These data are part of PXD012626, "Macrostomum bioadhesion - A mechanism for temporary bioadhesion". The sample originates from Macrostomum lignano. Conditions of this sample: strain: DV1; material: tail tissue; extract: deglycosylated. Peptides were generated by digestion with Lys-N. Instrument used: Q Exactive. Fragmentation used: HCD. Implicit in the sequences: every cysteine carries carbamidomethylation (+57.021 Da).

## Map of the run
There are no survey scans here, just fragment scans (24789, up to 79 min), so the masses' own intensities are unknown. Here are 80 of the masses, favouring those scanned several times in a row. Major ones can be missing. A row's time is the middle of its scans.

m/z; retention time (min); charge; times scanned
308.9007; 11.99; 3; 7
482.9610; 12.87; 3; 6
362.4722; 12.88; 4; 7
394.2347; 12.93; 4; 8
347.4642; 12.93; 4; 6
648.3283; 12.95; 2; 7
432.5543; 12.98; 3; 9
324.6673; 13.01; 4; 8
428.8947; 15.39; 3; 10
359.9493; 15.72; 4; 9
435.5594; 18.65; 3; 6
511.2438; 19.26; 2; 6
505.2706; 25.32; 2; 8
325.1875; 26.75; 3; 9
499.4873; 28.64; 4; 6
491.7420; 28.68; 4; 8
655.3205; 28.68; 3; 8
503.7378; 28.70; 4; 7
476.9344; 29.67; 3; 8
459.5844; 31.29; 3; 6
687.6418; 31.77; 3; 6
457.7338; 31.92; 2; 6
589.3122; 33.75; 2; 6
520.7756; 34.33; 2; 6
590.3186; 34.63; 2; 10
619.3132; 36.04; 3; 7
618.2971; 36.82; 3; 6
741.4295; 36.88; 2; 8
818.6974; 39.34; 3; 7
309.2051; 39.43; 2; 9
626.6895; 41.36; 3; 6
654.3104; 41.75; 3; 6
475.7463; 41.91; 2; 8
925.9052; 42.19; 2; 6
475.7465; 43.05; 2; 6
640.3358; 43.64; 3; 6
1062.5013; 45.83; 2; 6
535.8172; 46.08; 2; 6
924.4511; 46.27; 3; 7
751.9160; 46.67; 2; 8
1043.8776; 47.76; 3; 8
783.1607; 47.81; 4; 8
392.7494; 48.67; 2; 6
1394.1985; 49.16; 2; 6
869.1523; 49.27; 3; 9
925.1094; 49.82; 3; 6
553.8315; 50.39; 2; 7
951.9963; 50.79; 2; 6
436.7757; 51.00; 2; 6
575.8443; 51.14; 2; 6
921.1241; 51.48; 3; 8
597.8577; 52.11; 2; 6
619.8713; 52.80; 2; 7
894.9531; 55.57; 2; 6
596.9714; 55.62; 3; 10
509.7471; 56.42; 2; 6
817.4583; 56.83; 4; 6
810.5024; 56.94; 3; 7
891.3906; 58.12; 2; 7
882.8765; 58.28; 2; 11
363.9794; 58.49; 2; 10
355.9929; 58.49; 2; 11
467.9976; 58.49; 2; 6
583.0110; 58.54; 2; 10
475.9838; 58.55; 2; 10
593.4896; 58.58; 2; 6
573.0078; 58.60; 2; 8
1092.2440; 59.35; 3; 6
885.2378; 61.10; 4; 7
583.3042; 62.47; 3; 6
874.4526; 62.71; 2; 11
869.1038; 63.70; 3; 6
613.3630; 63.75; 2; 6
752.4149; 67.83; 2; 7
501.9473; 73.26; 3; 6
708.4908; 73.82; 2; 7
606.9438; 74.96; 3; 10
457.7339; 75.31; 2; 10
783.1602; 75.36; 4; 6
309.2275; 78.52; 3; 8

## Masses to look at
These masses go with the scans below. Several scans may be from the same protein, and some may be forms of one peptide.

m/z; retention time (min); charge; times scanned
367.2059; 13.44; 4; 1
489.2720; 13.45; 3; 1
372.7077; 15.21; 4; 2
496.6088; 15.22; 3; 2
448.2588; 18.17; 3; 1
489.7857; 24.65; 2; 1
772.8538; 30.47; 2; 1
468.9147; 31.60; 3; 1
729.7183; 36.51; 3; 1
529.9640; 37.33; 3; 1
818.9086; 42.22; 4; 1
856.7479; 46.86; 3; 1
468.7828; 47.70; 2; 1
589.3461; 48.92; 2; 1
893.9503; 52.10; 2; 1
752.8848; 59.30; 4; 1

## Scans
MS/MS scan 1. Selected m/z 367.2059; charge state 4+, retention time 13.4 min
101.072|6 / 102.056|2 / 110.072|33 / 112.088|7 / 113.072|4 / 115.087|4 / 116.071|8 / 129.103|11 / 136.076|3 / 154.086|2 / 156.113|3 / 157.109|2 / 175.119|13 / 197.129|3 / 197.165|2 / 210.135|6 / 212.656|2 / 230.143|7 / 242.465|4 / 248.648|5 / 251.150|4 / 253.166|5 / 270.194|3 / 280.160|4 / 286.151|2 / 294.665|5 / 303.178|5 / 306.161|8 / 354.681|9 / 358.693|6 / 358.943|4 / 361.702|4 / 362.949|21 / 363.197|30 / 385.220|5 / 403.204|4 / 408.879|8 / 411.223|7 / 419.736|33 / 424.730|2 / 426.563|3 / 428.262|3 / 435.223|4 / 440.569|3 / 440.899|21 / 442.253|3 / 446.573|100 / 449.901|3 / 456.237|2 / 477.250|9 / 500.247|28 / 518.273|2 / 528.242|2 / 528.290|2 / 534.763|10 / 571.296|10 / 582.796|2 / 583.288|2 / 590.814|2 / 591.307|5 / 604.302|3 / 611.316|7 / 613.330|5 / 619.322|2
Ranked matches: {"KLRDDLHERQR": "99%"}
From: Kinesin-like protein (A0A1I8HVS2)
Annotated peaks:
imm Q 101.072
imm E 102.056
imm H 110.072
imm R-NH3 112.088
y1-H2O+ 157.109
y1+ 175.119
y3++ 230.143
y5+++ 242.465
b4-NH3++ 248.648
LH internal 251.150
LR internal 270.194
y6+++ 280.160
y2-NH3+ 286.151
y4++ 294.665
y2+ 303.178
b5-NH3++ 306.161
y5-NH3++ 354.681
p-NH3++++ 362.949
y5++ 363.197
LRD internal 385.220
y9+++ 408.879
y6-NH3++ 411.223
y6++ 419.736
y3-NH3+ 442.253
y10+++ 446.573
y7++ 477.250
LRDD internal 500.247
y8++ 534.763
y4-NH3+ 571.296
y9-NH3++ 604.302
b5-NH3+ 611.316

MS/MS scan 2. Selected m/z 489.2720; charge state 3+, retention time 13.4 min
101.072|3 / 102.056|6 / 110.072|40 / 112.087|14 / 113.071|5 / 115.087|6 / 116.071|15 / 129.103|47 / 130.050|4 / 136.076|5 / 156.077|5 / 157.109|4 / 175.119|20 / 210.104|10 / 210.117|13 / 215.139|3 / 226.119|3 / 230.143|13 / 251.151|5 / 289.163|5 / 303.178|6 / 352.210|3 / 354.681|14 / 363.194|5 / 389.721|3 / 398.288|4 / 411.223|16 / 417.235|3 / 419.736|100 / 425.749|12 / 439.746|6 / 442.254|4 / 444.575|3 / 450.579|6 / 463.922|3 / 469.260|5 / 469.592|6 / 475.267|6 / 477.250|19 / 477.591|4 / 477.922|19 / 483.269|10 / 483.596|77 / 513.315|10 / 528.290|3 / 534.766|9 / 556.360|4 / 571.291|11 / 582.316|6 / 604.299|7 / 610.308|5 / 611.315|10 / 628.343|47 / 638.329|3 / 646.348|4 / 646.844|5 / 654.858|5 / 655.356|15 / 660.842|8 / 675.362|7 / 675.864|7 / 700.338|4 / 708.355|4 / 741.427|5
The same neutral mass as scan 1, in a different charge state and at about the same time. Shared peaks include scan 1's y1+, y2+, y3++, y5++, y6++, y7++ and y8++.
Ranked matches: {"KLRDDLHERQR": "99%"}
From: Kinesin-like protein (A0A1I8HVS2)
Annotated peaks:
imm Q 101.072
imm E 102.056
imm H 110.072
imm R-NH3 112.087
y1-H2O+ 157.109
y1+ 175.119
y3++ 230.143
LH internal 251.151
y2+ 303.178
y5-NH3++ 354.681
y5++ 363.194
b3+ 398.288
y6-NH3++ 411.223
y6++ 419.736
b7++ 439.746
y3-NH3+ 442.254
y7++ 477.250
p-H2O+++ 483.269
p-NH3+++ 483.596
b4+ 513.315
y8++ 534.766
y4-NH3+ 571.291
b9++ 582.316
y9-NH3++ 604.299
b5-NH3+ 611.315
b5+ 628.343
b10++ 646.348
y10-NH3++ 660.842
y5-NH3+ 708.355
b6+ 741.427

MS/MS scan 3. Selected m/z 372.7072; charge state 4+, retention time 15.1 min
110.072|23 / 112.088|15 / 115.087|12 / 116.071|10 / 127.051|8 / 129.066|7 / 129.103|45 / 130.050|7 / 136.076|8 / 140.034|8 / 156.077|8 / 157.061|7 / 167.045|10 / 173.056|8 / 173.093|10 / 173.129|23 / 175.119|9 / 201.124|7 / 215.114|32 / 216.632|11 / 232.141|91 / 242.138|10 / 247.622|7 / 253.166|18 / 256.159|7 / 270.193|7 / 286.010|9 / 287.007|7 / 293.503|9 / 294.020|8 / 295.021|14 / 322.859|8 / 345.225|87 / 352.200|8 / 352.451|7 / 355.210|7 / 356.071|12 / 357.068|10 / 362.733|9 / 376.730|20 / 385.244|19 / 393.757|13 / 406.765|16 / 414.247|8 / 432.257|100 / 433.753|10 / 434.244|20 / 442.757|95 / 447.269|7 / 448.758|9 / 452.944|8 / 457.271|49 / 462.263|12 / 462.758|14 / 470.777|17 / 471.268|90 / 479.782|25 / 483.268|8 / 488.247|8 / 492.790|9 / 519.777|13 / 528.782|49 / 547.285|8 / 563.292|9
Ranked matches: {"KRSRLAGDGDSLRG": "90%"}
From: HECT domain-containing protein (A0A1I8HMT7)
Annotated peaks:
imm R-NH3 112.088
AG internal 129.066
GD internal 173.056
SL-CO internal 173.129
SL internal 201.124
y2-NH3+ 215.114
y4++ 216.632
y2+ 232.141
b4-NH3++ 256.159
RL internal 270.193
y3+ 345.225
b3-NH3+ 355.210
b7-NH3++ 376.730
b7++ 385.244
y4-H2O+ 414.247
y4+ 432.257
b8-H2O++ 433.753
b8-NH3++ 434.244
b8++ 442.757
b9-H2O++ 462.263
b9-NH3++ 462.758
b9++ 471.268
b10-H2O++ 519.777
b10++ 528.782
y5+ 547.285
b11-H2O++ 563.292

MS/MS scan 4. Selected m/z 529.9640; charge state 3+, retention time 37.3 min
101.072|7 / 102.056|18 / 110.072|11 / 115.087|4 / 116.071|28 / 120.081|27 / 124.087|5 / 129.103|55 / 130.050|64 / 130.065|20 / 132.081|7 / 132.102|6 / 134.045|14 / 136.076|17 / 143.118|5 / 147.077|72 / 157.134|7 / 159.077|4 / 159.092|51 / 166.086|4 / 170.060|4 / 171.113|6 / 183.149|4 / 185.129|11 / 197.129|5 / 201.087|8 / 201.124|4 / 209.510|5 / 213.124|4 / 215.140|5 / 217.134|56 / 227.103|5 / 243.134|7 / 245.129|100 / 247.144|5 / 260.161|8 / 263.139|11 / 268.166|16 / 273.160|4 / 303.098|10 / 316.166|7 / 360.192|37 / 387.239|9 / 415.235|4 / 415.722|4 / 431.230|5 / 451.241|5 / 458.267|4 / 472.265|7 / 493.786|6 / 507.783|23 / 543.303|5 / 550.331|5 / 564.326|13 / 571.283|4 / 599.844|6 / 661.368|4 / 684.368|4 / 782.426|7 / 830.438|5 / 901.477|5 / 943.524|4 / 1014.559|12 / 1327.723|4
Ranked matches: {"KLDRSTEIALAEIQ picked at isotope +1": "99%"}
From: HECT domain-containing protein (A0A1I8HMT7)
Annotated peaks:
imm Q 101.072
imm E 102.056
y1-NH3+ 130.050
y1+ 147.077
y2-NH3+ 243.134
y2+ 260.161
b7++ 415.722
b8++ 472.265
b9++ 507.783
b10++ 564.326
b11++ 599.844
b6-NH3+ 684.368
b7+ 830.438
b8+ 943.524
b9+ 1014.559
b12+ 1327.723

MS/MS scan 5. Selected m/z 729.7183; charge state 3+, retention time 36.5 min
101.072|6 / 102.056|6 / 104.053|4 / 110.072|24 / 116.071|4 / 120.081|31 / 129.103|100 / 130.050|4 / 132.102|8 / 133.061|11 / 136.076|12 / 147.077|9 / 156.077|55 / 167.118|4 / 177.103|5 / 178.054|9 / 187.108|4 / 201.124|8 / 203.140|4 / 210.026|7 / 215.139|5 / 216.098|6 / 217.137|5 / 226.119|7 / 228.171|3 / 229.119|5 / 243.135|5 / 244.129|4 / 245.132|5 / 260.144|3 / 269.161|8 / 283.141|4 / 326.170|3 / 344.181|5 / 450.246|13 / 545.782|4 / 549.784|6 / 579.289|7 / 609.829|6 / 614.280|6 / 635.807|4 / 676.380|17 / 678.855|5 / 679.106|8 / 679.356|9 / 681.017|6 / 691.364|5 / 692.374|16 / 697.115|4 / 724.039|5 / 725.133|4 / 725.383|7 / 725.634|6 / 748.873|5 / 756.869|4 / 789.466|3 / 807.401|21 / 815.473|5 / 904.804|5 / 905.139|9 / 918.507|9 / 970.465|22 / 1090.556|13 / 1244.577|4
Ranked matches: {"KMLETIVKSQSSQLTDEIH": "90%"}
From: Kinesin-like protein (A0A1I8HVS2)
Annotated peaks:
imm Q 101.072
imm E 102.056
imm M 104.053
imm H 110.072
y1+ 156.077
b2+ 260.144
y2+ 269.161
y5+ 614.280
p-NH3+++ 724.039
b7+ 815.473
y11+ 1244.577

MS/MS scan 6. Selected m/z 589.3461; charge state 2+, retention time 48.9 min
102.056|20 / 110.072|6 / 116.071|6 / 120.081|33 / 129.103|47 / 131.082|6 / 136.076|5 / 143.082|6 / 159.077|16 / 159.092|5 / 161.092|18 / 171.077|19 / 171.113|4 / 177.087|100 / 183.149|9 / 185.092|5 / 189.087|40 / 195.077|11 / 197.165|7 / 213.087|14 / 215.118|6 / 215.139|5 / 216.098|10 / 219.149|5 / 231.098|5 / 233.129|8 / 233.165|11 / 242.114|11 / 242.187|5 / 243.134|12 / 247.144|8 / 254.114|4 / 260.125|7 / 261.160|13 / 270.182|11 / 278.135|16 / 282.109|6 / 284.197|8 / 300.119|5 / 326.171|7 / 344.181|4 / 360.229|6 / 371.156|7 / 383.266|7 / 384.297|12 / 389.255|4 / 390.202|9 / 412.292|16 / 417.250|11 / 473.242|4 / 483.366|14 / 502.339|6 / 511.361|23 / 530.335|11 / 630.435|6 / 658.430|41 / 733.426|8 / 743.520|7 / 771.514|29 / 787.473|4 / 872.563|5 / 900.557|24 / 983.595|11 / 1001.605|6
Ranked matches: {"KLGIVFLETSA": "99%"}
From: Ras-related protein Rab-1A (BOX15_Mlig021038g1, A0A267G7T7)
Annotated peaks:
imm E 102.056
imm F 120.081
y2-H2O+ 159.077
TS-CO internal 161.092
TS-H2O internal 171.077
LG internal 171.113
y2+ 177.087
TS internal 189.087
ET-H2O internal 213.087
LE-CO internal 215.139
VF-CO internal 219.149
ET internal 231.098
FL-CO internal 233.165
b2+ 242.187
LE internal 243.134
VF internal 247.144
y3-H2O+ 260.125
FL internal 261.160
GIV internal 270.182
y3+ 278.135
LGI internal 284.197
LET-H2O internal 326.171
LET internal 344.181
IVF internal 360.229
LGIV internal 383.266
a4+ 384.297
FLE internal 390.202
b4+ 412.292
GIVF internal 417.250
a5+ 483.366
b5+ 511.361
a6+ 630.435
b6+ 658.430
a7+ 743.520
b7+ 771.514
a8+ 872.563
b8+ 900.557
b9-H2O+ 983.595
b9+ 1001.605

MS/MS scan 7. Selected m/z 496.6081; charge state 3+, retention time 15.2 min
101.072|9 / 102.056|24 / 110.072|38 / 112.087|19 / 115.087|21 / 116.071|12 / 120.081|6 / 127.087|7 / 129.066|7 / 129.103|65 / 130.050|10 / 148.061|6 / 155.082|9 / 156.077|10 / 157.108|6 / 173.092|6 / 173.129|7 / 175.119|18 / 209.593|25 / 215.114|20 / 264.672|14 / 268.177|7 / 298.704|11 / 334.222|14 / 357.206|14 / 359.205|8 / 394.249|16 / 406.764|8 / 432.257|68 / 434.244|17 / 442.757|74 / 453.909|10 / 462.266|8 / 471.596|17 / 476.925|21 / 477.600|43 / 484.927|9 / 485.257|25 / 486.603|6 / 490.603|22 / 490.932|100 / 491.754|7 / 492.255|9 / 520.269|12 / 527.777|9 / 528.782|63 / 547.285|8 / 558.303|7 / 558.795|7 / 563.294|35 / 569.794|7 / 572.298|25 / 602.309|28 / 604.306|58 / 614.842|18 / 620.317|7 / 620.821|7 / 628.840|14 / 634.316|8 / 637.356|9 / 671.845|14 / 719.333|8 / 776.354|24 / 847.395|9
Same neutral mass as scan 3, in a different charge state and at about the same time. Shared peaks include scan 3's b8++, b10++, y4+ and y5+.
Ranked matches: {"KRSRLAGDGDSLRG": "99%"}
From: HECT domain-containing protein (A0A1I8HMT7)
Annotated peaks:
AG-CO internal 101.072
imm R-NH3 112.087
AG internal 129.066
y2-NH3+ 215.114
b4++ 264.672
b2-NH3+ 268.177
y4+ 432.257
b8-NH3++ 434.244
b8++ 442.757
y13+++ 453.909
b9-H2O++ 462.266
p-H2O+++ 490.603
p-NH3+++ 490.932
b10-NH3++ 520.269
b10++ 528.782
y5+ 547.285
y11++ 558.795
b11-H2O++ 563.294
b11++ 572.298
y12++ 602.309
y6+ 604.306
b12++ 628.840
y13-NH3++ 671.845
y7+ 719.333
y8+ 776.354
y9+ 847.395

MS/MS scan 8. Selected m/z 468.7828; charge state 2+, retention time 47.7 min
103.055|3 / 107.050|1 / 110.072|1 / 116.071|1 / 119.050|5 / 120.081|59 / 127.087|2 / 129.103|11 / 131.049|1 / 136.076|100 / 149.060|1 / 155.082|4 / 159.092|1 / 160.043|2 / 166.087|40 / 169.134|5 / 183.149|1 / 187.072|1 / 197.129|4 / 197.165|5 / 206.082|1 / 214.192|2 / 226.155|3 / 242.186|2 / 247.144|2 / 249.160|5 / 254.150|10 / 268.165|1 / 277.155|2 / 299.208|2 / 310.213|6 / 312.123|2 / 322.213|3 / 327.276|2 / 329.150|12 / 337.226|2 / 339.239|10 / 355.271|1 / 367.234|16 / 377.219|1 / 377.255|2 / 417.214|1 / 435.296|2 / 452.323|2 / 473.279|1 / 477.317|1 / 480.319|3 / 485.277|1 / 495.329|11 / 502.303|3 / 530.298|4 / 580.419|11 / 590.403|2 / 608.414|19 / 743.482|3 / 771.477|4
Ranked matches: {"KIGPVLYF": "99%"}
From: RRM domain-containing protein (A0A1I8HTK3)
Annotated peaks:
imm F 120.081
GP-CO internal 127.087
imm Y 136.076
GP internal 155.082
y1+ 166.087
PV-CO internal 169.134
PV internal 197.129
a2+ 214.192
b2+ 242.186
LY-CO internal 249.160
GPV internal 254.150
IGP internal 268.165
LY internal 277.155
b3+ 299.208
PVL internal 310.213
y2+ 329.150
IGPV internal 367.234
PVLY internal 473.279
b5-H2O+ 477.317
b5+ 495.329
a6+ 580.419
b6-H2O+ 590.403
b6+ 608.414
a7+ 743.482
b7+ 771.477

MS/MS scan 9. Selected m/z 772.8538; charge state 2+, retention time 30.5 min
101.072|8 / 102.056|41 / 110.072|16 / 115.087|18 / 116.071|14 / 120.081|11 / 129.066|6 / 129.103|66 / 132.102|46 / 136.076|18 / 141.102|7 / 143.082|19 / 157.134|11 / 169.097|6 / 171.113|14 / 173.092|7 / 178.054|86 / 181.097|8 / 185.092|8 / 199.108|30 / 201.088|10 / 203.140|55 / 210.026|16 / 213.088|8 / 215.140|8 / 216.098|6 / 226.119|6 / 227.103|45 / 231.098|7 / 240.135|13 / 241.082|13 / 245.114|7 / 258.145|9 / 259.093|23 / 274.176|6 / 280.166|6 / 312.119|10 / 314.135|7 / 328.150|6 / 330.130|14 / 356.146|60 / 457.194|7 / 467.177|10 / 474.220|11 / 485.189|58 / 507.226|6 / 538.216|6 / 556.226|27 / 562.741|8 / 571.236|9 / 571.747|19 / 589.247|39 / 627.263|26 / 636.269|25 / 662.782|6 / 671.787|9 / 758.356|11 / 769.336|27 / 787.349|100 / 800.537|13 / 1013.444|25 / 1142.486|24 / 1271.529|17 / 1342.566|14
Ranked matches: {"KETDDPTPEEEAAL": "99%"}
From: HECT domain-containing protein (A0A1I8HMT7)
Annotated peaks:
imm E 102.056
AA-CO internal 115.087
y1+ 132.102
AA internal 143.082
PT-CO internal 171.113
EA-CO internal 173.092
PT-H2O internal 181.097
DP-CO internal 185.092
PT internal 199.108
EA internal 201.088
y2+ 203.140
DP internal 213.088
PE internal 227.103
ET internal 231.098
b2-H2O+ 240.135
EE-H2O internal 241.082
b2+ 258.145
EE internal 259.093
y3+ 274.176
EEA-H2O internal 312.119
DPT internal 314.135
TPE internal 328.150
EEA internal 330.130
PEE internal 356.146
b4-NH3+ 457.194
b4+ 474.220
PEEE internal 485.189
b9++ 507.226
PEEEA internal 556.226
b10-H2O++ 562.741
b5-H2O+ 571.236
b10++ 571.747
b5+ 589.247
b11-H2O++ 627.263
b11++ 636.269
b12-H2O++ 662.782
b12++ 671.787
y7+ 758.356
b7-H2O+ 769.336
b7+ 787.349
b9+ 1013.444
b10+ 1142.486
b11+ 1271.529
b12+ 1342.566

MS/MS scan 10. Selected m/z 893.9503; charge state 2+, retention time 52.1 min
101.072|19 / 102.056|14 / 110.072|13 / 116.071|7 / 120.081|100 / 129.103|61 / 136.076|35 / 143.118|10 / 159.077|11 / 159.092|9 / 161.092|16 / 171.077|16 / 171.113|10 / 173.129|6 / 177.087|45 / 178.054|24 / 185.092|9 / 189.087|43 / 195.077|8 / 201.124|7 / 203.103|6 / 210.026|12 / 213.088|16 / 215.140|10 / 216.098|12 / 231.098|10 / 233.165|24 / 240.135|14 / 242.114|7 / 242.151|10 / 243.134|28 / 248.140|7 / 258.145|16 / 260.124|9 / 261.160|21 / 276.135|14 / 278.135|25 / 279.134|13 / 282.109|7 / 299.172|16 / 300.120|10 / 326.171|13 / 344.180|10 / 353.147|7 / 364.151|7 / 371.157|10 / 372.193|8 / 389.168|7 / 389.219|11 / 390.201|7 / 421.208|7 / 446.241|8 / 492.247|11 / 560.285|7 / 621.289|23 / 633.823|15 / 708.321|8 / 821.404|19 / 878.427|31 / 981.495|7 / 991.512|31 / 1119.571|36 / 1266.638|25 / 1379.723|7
Ranked matches: {"KEYAESLGIQFLETSA picked at isotope +1": "99%"}
From: a variant or close relative of Ras-related protein Rab-1A (BOX15_Mlig021038g1, A0A267G7T7)
Annotated peaks:
imm Q 101.072
imm E 102.056
imm F 120.081
imm Y 136.076
LG-CO internal 143.118
y2-H2O+ 159.077
TS-CO internal 161.092
TS-H2O internal 171.077
LG internal 171.113
SL-CO internal 173.129
y2+ 177.087
TS internal 189.087
SL internal 201.124
ET-CO internal 203.103
ET-H2O internal 213.088
LE-CO internal 215.140
ET internal 231.098
FL-CO internal 233.165
b2-H2O+ 240.135
IQ internal 242.151
LE internal 243.134
QF-CO internal 248.140
b2+ 258.145
y3-H2O+ 260.124
FL internal 261.160
QF internal 276.135
y3+ 278.135
GIQ internal 299.172
LET-H2O internal 326.171
LET internal 344.180
EYA internal 364.151
FLE-H2O internal 372.193
y4-H2O+ 389.168
IQF internal 389.219
FLE internal 390.201
b3+ 421.208
GIQF internal 446.241
b4+ 492.247
b10++ 560.285
b5+ 621.289
b11++ 633.823
b6+ 708.321
b7+ 821.404
b8+ 878.427
b9+ 991.512
b10+ 1119.571
b11+ 1266.638
b12+ 1379.723

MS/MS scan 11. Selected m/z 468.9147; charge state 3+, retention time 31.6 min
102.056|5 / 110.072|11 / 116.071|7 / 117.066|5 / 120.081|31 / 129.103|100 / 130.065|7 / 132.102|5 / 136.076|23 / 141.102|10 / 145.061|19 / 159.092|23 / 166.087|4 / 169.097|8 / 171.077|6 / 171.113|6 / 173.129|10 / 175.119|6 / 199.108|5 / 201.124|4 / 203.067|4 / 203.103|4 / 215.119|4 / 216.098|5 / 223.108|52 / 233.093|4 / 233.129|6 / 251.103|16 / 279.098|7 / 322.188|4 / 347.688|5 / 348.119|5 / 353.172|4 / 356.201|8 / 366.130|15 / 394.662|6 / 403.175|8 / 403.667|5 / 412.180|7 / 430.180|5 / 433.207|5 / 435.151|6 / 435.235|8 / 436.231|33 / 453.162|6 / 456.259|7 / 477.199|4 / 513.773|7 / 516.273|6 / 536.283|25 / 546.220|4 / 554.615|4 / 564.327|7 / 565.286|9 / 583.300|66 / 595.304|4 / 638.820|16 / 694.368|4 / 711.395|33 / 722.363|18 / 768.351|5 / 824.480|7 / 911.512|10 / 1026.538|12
Ranked matches: {"KSYDSLKFNRF": "99%"}
From: RRM domain-containing protein (A0A1I8HTK3)
Annotated peaks:
imm F 120.081
imm Y 136.076
y1+ 166.087
b2-NH3+ 199.108
y2+ 322.188
y5-NH3++ 347.688
SYD-H2O internal 348.119
y5++ 356.201
SYD internal 366.130
y3+ 436.231
SYDS internal 453.162
y7++ 456.259
b4-NH3+ 477.199
y8++ 513.773
y4-H2O+ 565.286
y4+ 583.300
y9++ 595.304
y10++ 638.820
y5-NH3+ 694.368
y5+ 711.395
y6+ 824.480
y7+ 911.512
y8+ 1026.538

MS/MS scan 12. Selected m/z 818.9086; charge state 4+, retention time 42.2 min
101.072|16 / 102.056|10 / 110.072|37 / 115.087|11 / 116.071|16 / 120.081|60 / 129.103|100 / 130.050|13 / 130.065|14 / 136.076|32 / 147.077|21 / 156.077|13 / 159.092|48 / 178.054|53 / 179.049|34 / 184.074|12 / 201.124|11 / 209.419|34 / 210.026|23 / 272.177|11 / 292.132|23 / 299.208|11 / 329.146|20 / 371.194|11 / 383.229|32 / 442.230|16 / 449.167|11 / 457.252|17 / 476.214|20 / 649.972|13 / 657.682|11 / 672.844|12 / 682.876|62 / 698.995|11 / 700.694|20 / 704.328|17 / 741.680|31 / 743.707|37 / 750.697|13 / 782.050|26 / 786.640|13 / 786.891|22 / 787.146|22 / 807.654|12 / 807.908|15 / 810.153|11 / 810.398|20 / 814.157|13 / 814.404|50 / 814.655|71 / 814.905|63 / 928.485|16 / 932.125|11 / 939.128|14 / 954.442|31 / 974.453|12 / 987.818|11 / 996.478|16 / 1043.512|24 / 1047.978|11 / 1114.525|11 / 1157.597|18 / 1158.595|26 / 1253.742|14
Ranked matches: {"KRGDSVVADDEEYARTDVSRFGSLRPAFQ picked at isotope +1": "90%"}
From: acetyl-CoA C-acetyltransferase (BOX15_Mlig034450g2, A0A267FIG1)
Annotated peaks:
imm Q 101.072
imm E 102.056
imm F 120.081
y1-NH3+ 130.050
imm Y 136.076
y1+ 147.077
b4+ 457.252
y17+++ 657.682
y12++ 682.876
y18+++ 700.694
y19+++ 743.707
b20+++ 750.697
y20+++ 782.050
y28++++ 786.640
y28++++ iso1 786.891
y28++++ iso2 787.146
p-H2O++++ 814.157
p-NH3++++ 814.404
p-NH3++++ iso1 814.655
p-NH3++++ iso2 814.905
b9+ 928.485
y25+++ 939.128
b17++ 954.442
y27+++ 996.478
b10+ 1043.512

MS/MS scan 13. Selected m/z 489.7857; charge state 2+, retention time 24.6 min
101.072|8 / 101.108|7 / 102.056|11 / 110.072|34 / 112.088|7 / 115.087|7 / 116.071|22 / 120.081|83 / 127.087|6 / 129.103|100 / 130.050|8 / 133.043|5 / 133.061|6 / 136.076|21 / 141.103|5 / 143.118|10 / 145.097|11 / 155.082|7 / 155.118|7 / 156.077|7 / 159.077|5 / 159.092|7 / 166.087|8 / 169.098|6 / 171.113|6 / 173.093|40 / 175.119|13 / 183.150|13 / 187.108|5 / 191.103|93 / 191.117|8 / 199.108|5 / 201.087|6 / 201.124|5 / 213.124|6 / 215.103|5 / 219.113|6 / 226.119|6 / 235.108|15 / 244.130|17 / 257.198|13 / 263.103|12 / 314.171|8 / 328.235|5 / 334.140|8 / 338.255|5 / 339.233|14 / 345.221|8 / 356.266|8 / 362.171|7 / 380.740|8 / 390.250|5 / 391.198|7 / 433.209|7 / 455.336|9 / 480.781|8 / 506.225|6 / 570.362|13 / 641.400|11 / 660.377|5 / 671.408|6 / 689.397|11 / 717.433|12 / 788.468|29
Ranked matches: {"KKVVDFATA": "99%"}
From: Ras-related protein Rab-1A (BOX15_Mlig021038g1, A0A267G7T7)
Annotated peaks:
a1+ 101.108
imm F 120.081
y2-H2O+ 173.093
VD-CO internal 187.108
y2+ 191.103
FA-CO internal 191.117
VD internal 215.103
FA internal 219.113
DF-CO internal 235.108
y3-H2O+ 244.130
b2+ 257.198
DF internal 263.103
VVD internal 314.171
DFA internal 334.140
b3-H2O+ 338.255
b3+ 356.266
VDF internal 362.171
y4-H2O+ 391.198
VDFA internal 433.209
b4+ 455.336
p-H2O++ 480.781
y5-H2O+ 506.225
b5+ 570.362
b6+ 717.433
b7+ 788.468

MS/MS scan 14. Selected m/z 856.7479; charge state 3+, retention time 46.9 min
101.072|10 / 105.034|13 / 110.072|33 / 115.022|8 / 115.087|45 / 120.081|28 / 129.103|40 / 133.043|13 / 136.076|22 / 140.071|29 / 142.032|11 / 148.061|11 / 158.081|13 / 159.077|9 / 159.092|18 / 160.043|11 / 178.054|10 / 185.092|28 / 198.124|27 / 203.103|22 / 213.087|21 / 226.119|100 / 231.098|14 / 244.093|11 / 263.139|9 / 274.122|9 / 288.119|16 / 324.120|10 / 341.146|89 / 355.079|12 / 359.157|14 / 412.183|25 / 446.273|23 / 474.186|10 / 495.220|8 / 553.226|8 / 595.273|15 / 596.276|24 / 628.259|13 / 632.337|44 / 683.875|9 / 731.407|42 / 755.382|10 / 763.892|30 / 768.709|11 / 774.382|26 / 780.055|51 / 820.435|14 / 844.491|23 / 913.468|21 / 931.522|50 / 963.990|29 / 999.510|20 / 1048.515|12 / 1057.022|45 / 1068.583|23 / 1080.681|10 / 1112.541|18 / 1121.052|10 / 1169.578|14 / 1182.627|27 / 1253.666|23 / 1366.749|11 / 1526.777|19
Ranked matches: {"ETPQDATDAICLANHSIVGESARL": "90%"}
From: RRM domain-containing protein (A0A1I8HTK3)
Annotated peaks:
imm Q 101.072
imm H 110.072
imm C(cam) 133.043
SA internal 159.077
PQ-CO internal 198.124
a2+ 203.103
b2-H2O+ 213.087
PQ internal 226.119
b2+ 231.098
QD internal 244.093
IC internal 274.122
DAT internal 288.119
PQD internal 341.146
ATDA internal 359.157
PQDA internal 412.183
y4+ 446.273
b5-H2O+ 553.226
PQDATD internal 628.259
y6+ 632.337
y13++ 683.875
y7+ 731.407
y14-NH3++ 755.382
y14++ 763.892
y22+++ 780.055
y15++ 820.435
y8+ 844.491
y17++ 913.468
y9+ 931.522
y18++ 963.990
y19++ 999.510
y20-NH3++ 1048.515
y20++ 1057.022
y10+ 1068.583
y21-NH3++ 1112.541
y21++ 1121.052
y22++ 1169.578
y11+ 1182.627
y12+ 1253.666
y13+ 1366.749
y14+ 1526.777

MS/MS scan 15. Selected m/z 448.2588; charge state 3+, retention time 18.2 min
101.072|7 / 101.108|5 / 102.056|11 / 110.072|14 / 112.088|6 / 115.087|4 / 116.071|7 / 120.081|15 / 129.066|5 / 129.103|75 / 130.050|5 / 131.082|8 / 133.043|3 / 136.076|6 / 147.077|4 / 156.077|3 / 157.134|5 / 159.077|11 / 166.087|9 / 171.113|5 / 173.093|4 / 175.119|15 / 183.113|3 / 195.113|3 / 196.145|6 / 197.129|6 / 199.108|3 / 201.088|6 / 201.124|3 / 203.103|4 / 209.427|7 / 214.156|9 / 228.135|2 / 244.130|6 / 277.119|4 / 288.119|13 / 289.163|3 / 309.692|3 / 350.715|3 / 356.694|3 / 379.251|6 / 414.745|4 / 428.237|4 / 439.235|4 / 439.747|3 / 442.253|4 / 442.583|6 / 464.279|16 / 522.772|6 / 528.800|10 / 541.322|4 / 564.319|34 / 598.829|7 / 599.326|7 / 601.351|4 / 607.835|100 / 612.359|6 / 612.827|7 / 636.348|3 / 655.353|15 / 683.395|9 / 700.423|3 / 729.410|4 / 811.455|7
Ranked matches: {"KSAEVQAALRNR": "99%"}
From: Uncharacterized protein (BOX15_Mlig009104g1, A0A267GVC3)
Annotated peaks:
imm Q 101.072
a1+ 101.108
imm E 102.056
imm R-NH3 112.088
SA-CO internal 131.082
SA internal 159.077
AE-CO internal 173.093
y1+ 175.119
b2-NH3+ 199.108
AE internal 201.088
VQ internal 228.135
SAE internal 288.119
y2+ 289.163
y6++ 350.715
y7++ 414.745
y3-NH3+ 428.237
p-H2O+++ 442.253
p-NH3+++ 442.583
y8++ 464.279
y9++ 528.800
y4-NH3+ 541.322
y10++ 564.319
y11-H2O++ 598.829
y11-NH3++ 599.326
y11++ 607.835
y5-NH3+ 612.359
y6-NH3+ 683.395
y6+ 700.423
y7-NH3+ 811.455

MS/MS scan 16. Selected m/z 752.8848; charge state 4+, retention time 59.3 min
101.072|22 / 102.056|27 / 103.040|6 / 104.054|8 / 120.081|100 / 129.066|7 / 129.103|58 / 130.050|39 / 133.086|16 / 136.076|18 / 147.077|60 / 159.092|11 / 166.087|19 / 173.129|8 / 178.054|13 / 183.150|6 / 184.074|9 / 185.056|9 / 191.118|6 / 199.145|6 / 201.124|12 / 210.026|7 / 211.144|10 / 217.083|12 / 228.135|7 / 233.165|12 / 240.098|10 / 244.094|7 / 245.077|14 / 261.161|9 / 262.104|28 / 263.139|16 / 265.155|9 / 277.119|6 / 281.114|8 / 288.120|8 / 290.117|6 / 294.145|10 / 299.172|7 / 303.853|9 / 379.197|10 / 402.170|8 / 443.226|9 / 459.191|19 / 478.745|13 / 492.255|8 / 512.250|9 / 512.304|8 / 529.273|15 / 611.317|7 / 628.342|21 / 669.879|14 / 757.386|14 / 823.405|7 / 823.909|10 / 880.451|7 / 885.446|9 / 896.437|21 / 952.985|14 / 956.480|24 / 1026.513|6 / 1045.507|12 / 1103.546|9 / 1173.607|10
Ranked matches: {"KNATNVEQAFLSMASEIKARMGPVTADQ picked at isotope +1": "90%"}
From: a variant or close relative of Ras-related protein Rab-1A (BOX15_Mlig021038g1, A0A267G7T7)
Annotated peaks:
imm Q 101.072
imm E 102.056
imm M 104.054
imm F 120.081
y1-H2O+ 129.066
y1-NH3+ 130.050
y1+ 147.077
LS-CO internal 173.129
LS internal 201.124
SE internal 217.083
FL-CO internal 233.165
y2-H2O+ 244.094
y2-NH3+ 245.077
FL internal 261.161
y2+ 262.104
ASE internal 288.120
SMA internal 290.117
b7++ 379.197
b8++ 443.226
b9++ 478.745
b5-NH3+ 512.250
b5+ 529.273
b6-NH3+ 611.317
b6+ 628.342
b7+ 757.386
b8+ 885.446
y17++ 896.437
y18++ 952.985
b9+ 956.480
y19++ 1026.513
y10+ 1045.507
b10+ 1103.546
y11+ 1173.607

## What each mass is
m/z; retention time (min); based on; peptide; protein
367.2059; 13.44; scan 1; KLRDDLHERQR; Kinesin-like protein (A0A1I8HVS2)
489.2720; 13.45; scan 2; KLRDDLHERQR; Kinesin-like protein (A0A1I8HVS2)
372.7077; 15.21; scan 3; KRSRLAGDGDSLRG; HECT domain-containing protein (A0A1I8HMT7)
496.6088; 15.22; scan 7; KRSRLAGDGDSLRG; HECT domain-containing protein (A0A1I8HMT7)
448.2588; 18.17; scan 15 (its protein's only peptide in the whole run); KSAEVQAALRNR; Uncharacterized protein (A0A267GVC3) (rests on one peptide)
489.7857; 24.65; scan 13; KKVVDFATA; Ras-related protein Rab-1A (A0A267G7T7)
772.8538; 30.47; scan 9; KETDDPTPEEEAAL; HECT domain-containing protein (A0A1I8HMT7)
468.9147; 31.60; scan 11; KSYDSLKFNRF; RRM domain-containing protein (A0A1I8HTK3)
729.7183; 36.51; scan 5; KMLETIVKSQSSQLTDEIH; Kinesin-like protein (A0A1I8HVS2)
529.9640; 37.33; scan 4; KLDRSTEIALAEIQ picked at isotope +1; HECT domain-containing protein (A0A1I8HMT7)
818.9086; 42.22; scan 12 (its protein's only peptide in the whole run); KRGDSVVADDEEYARTDVSRFGSLRPAFQ picked at isotope +1; acetyl-CoA C-acetyltransferase (A0A267FIG1) (rests on one peptide)
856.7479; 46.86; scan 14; ETPQDATDAICLANHSIVGESARL; RRM domain-containing protein (A0A1I8HTK3)
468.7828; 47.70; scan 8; KIGPVLYF; RRM domain-containing protein (A0A1I8HTK3)
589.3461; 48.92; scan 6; KLGIVFLETSA; Ras-related protein Rab-1A (A0A267G7T7)
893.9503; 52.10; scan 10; KEYAESLGIQFLETSA picked at isotope +1; a variant or close relative of Ras-related protein Rab-1A (A0A267G7T7)
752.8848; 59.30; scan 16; KNATNVEQAFLSMASEIKARMGPVTADQ picked at isotope +1; a variant or close relative of Ras-related protein Rab-1A (A0A267G7T7)

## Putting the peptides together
- Scans 1, 2 and 5: 2 peptides of Kinesin-like protein (A0A1I8HVS2). These scans cover residues 808-837 of its 1056 residues.
- Scans 3, 4, 7 and 9: 3 peptides of HECT domain-containing protein (A0A1I8HMT7). These scans cover residues 727-754 and 1141-1154 of its 1179 residues.
- Scans 6, 10, 13 and 16: 4 peptides of Ras-related protein Rab-1A (BOX15_Mlig021038g1, A0A267G7T7) or of its close relatives.
- Scans 8, 11 and 14: 3 peptides of RRM domain-containing protein (A0A1I8HTK3). These scans cover residues 478-488, 503-510 and 552-575 of its 595 residues.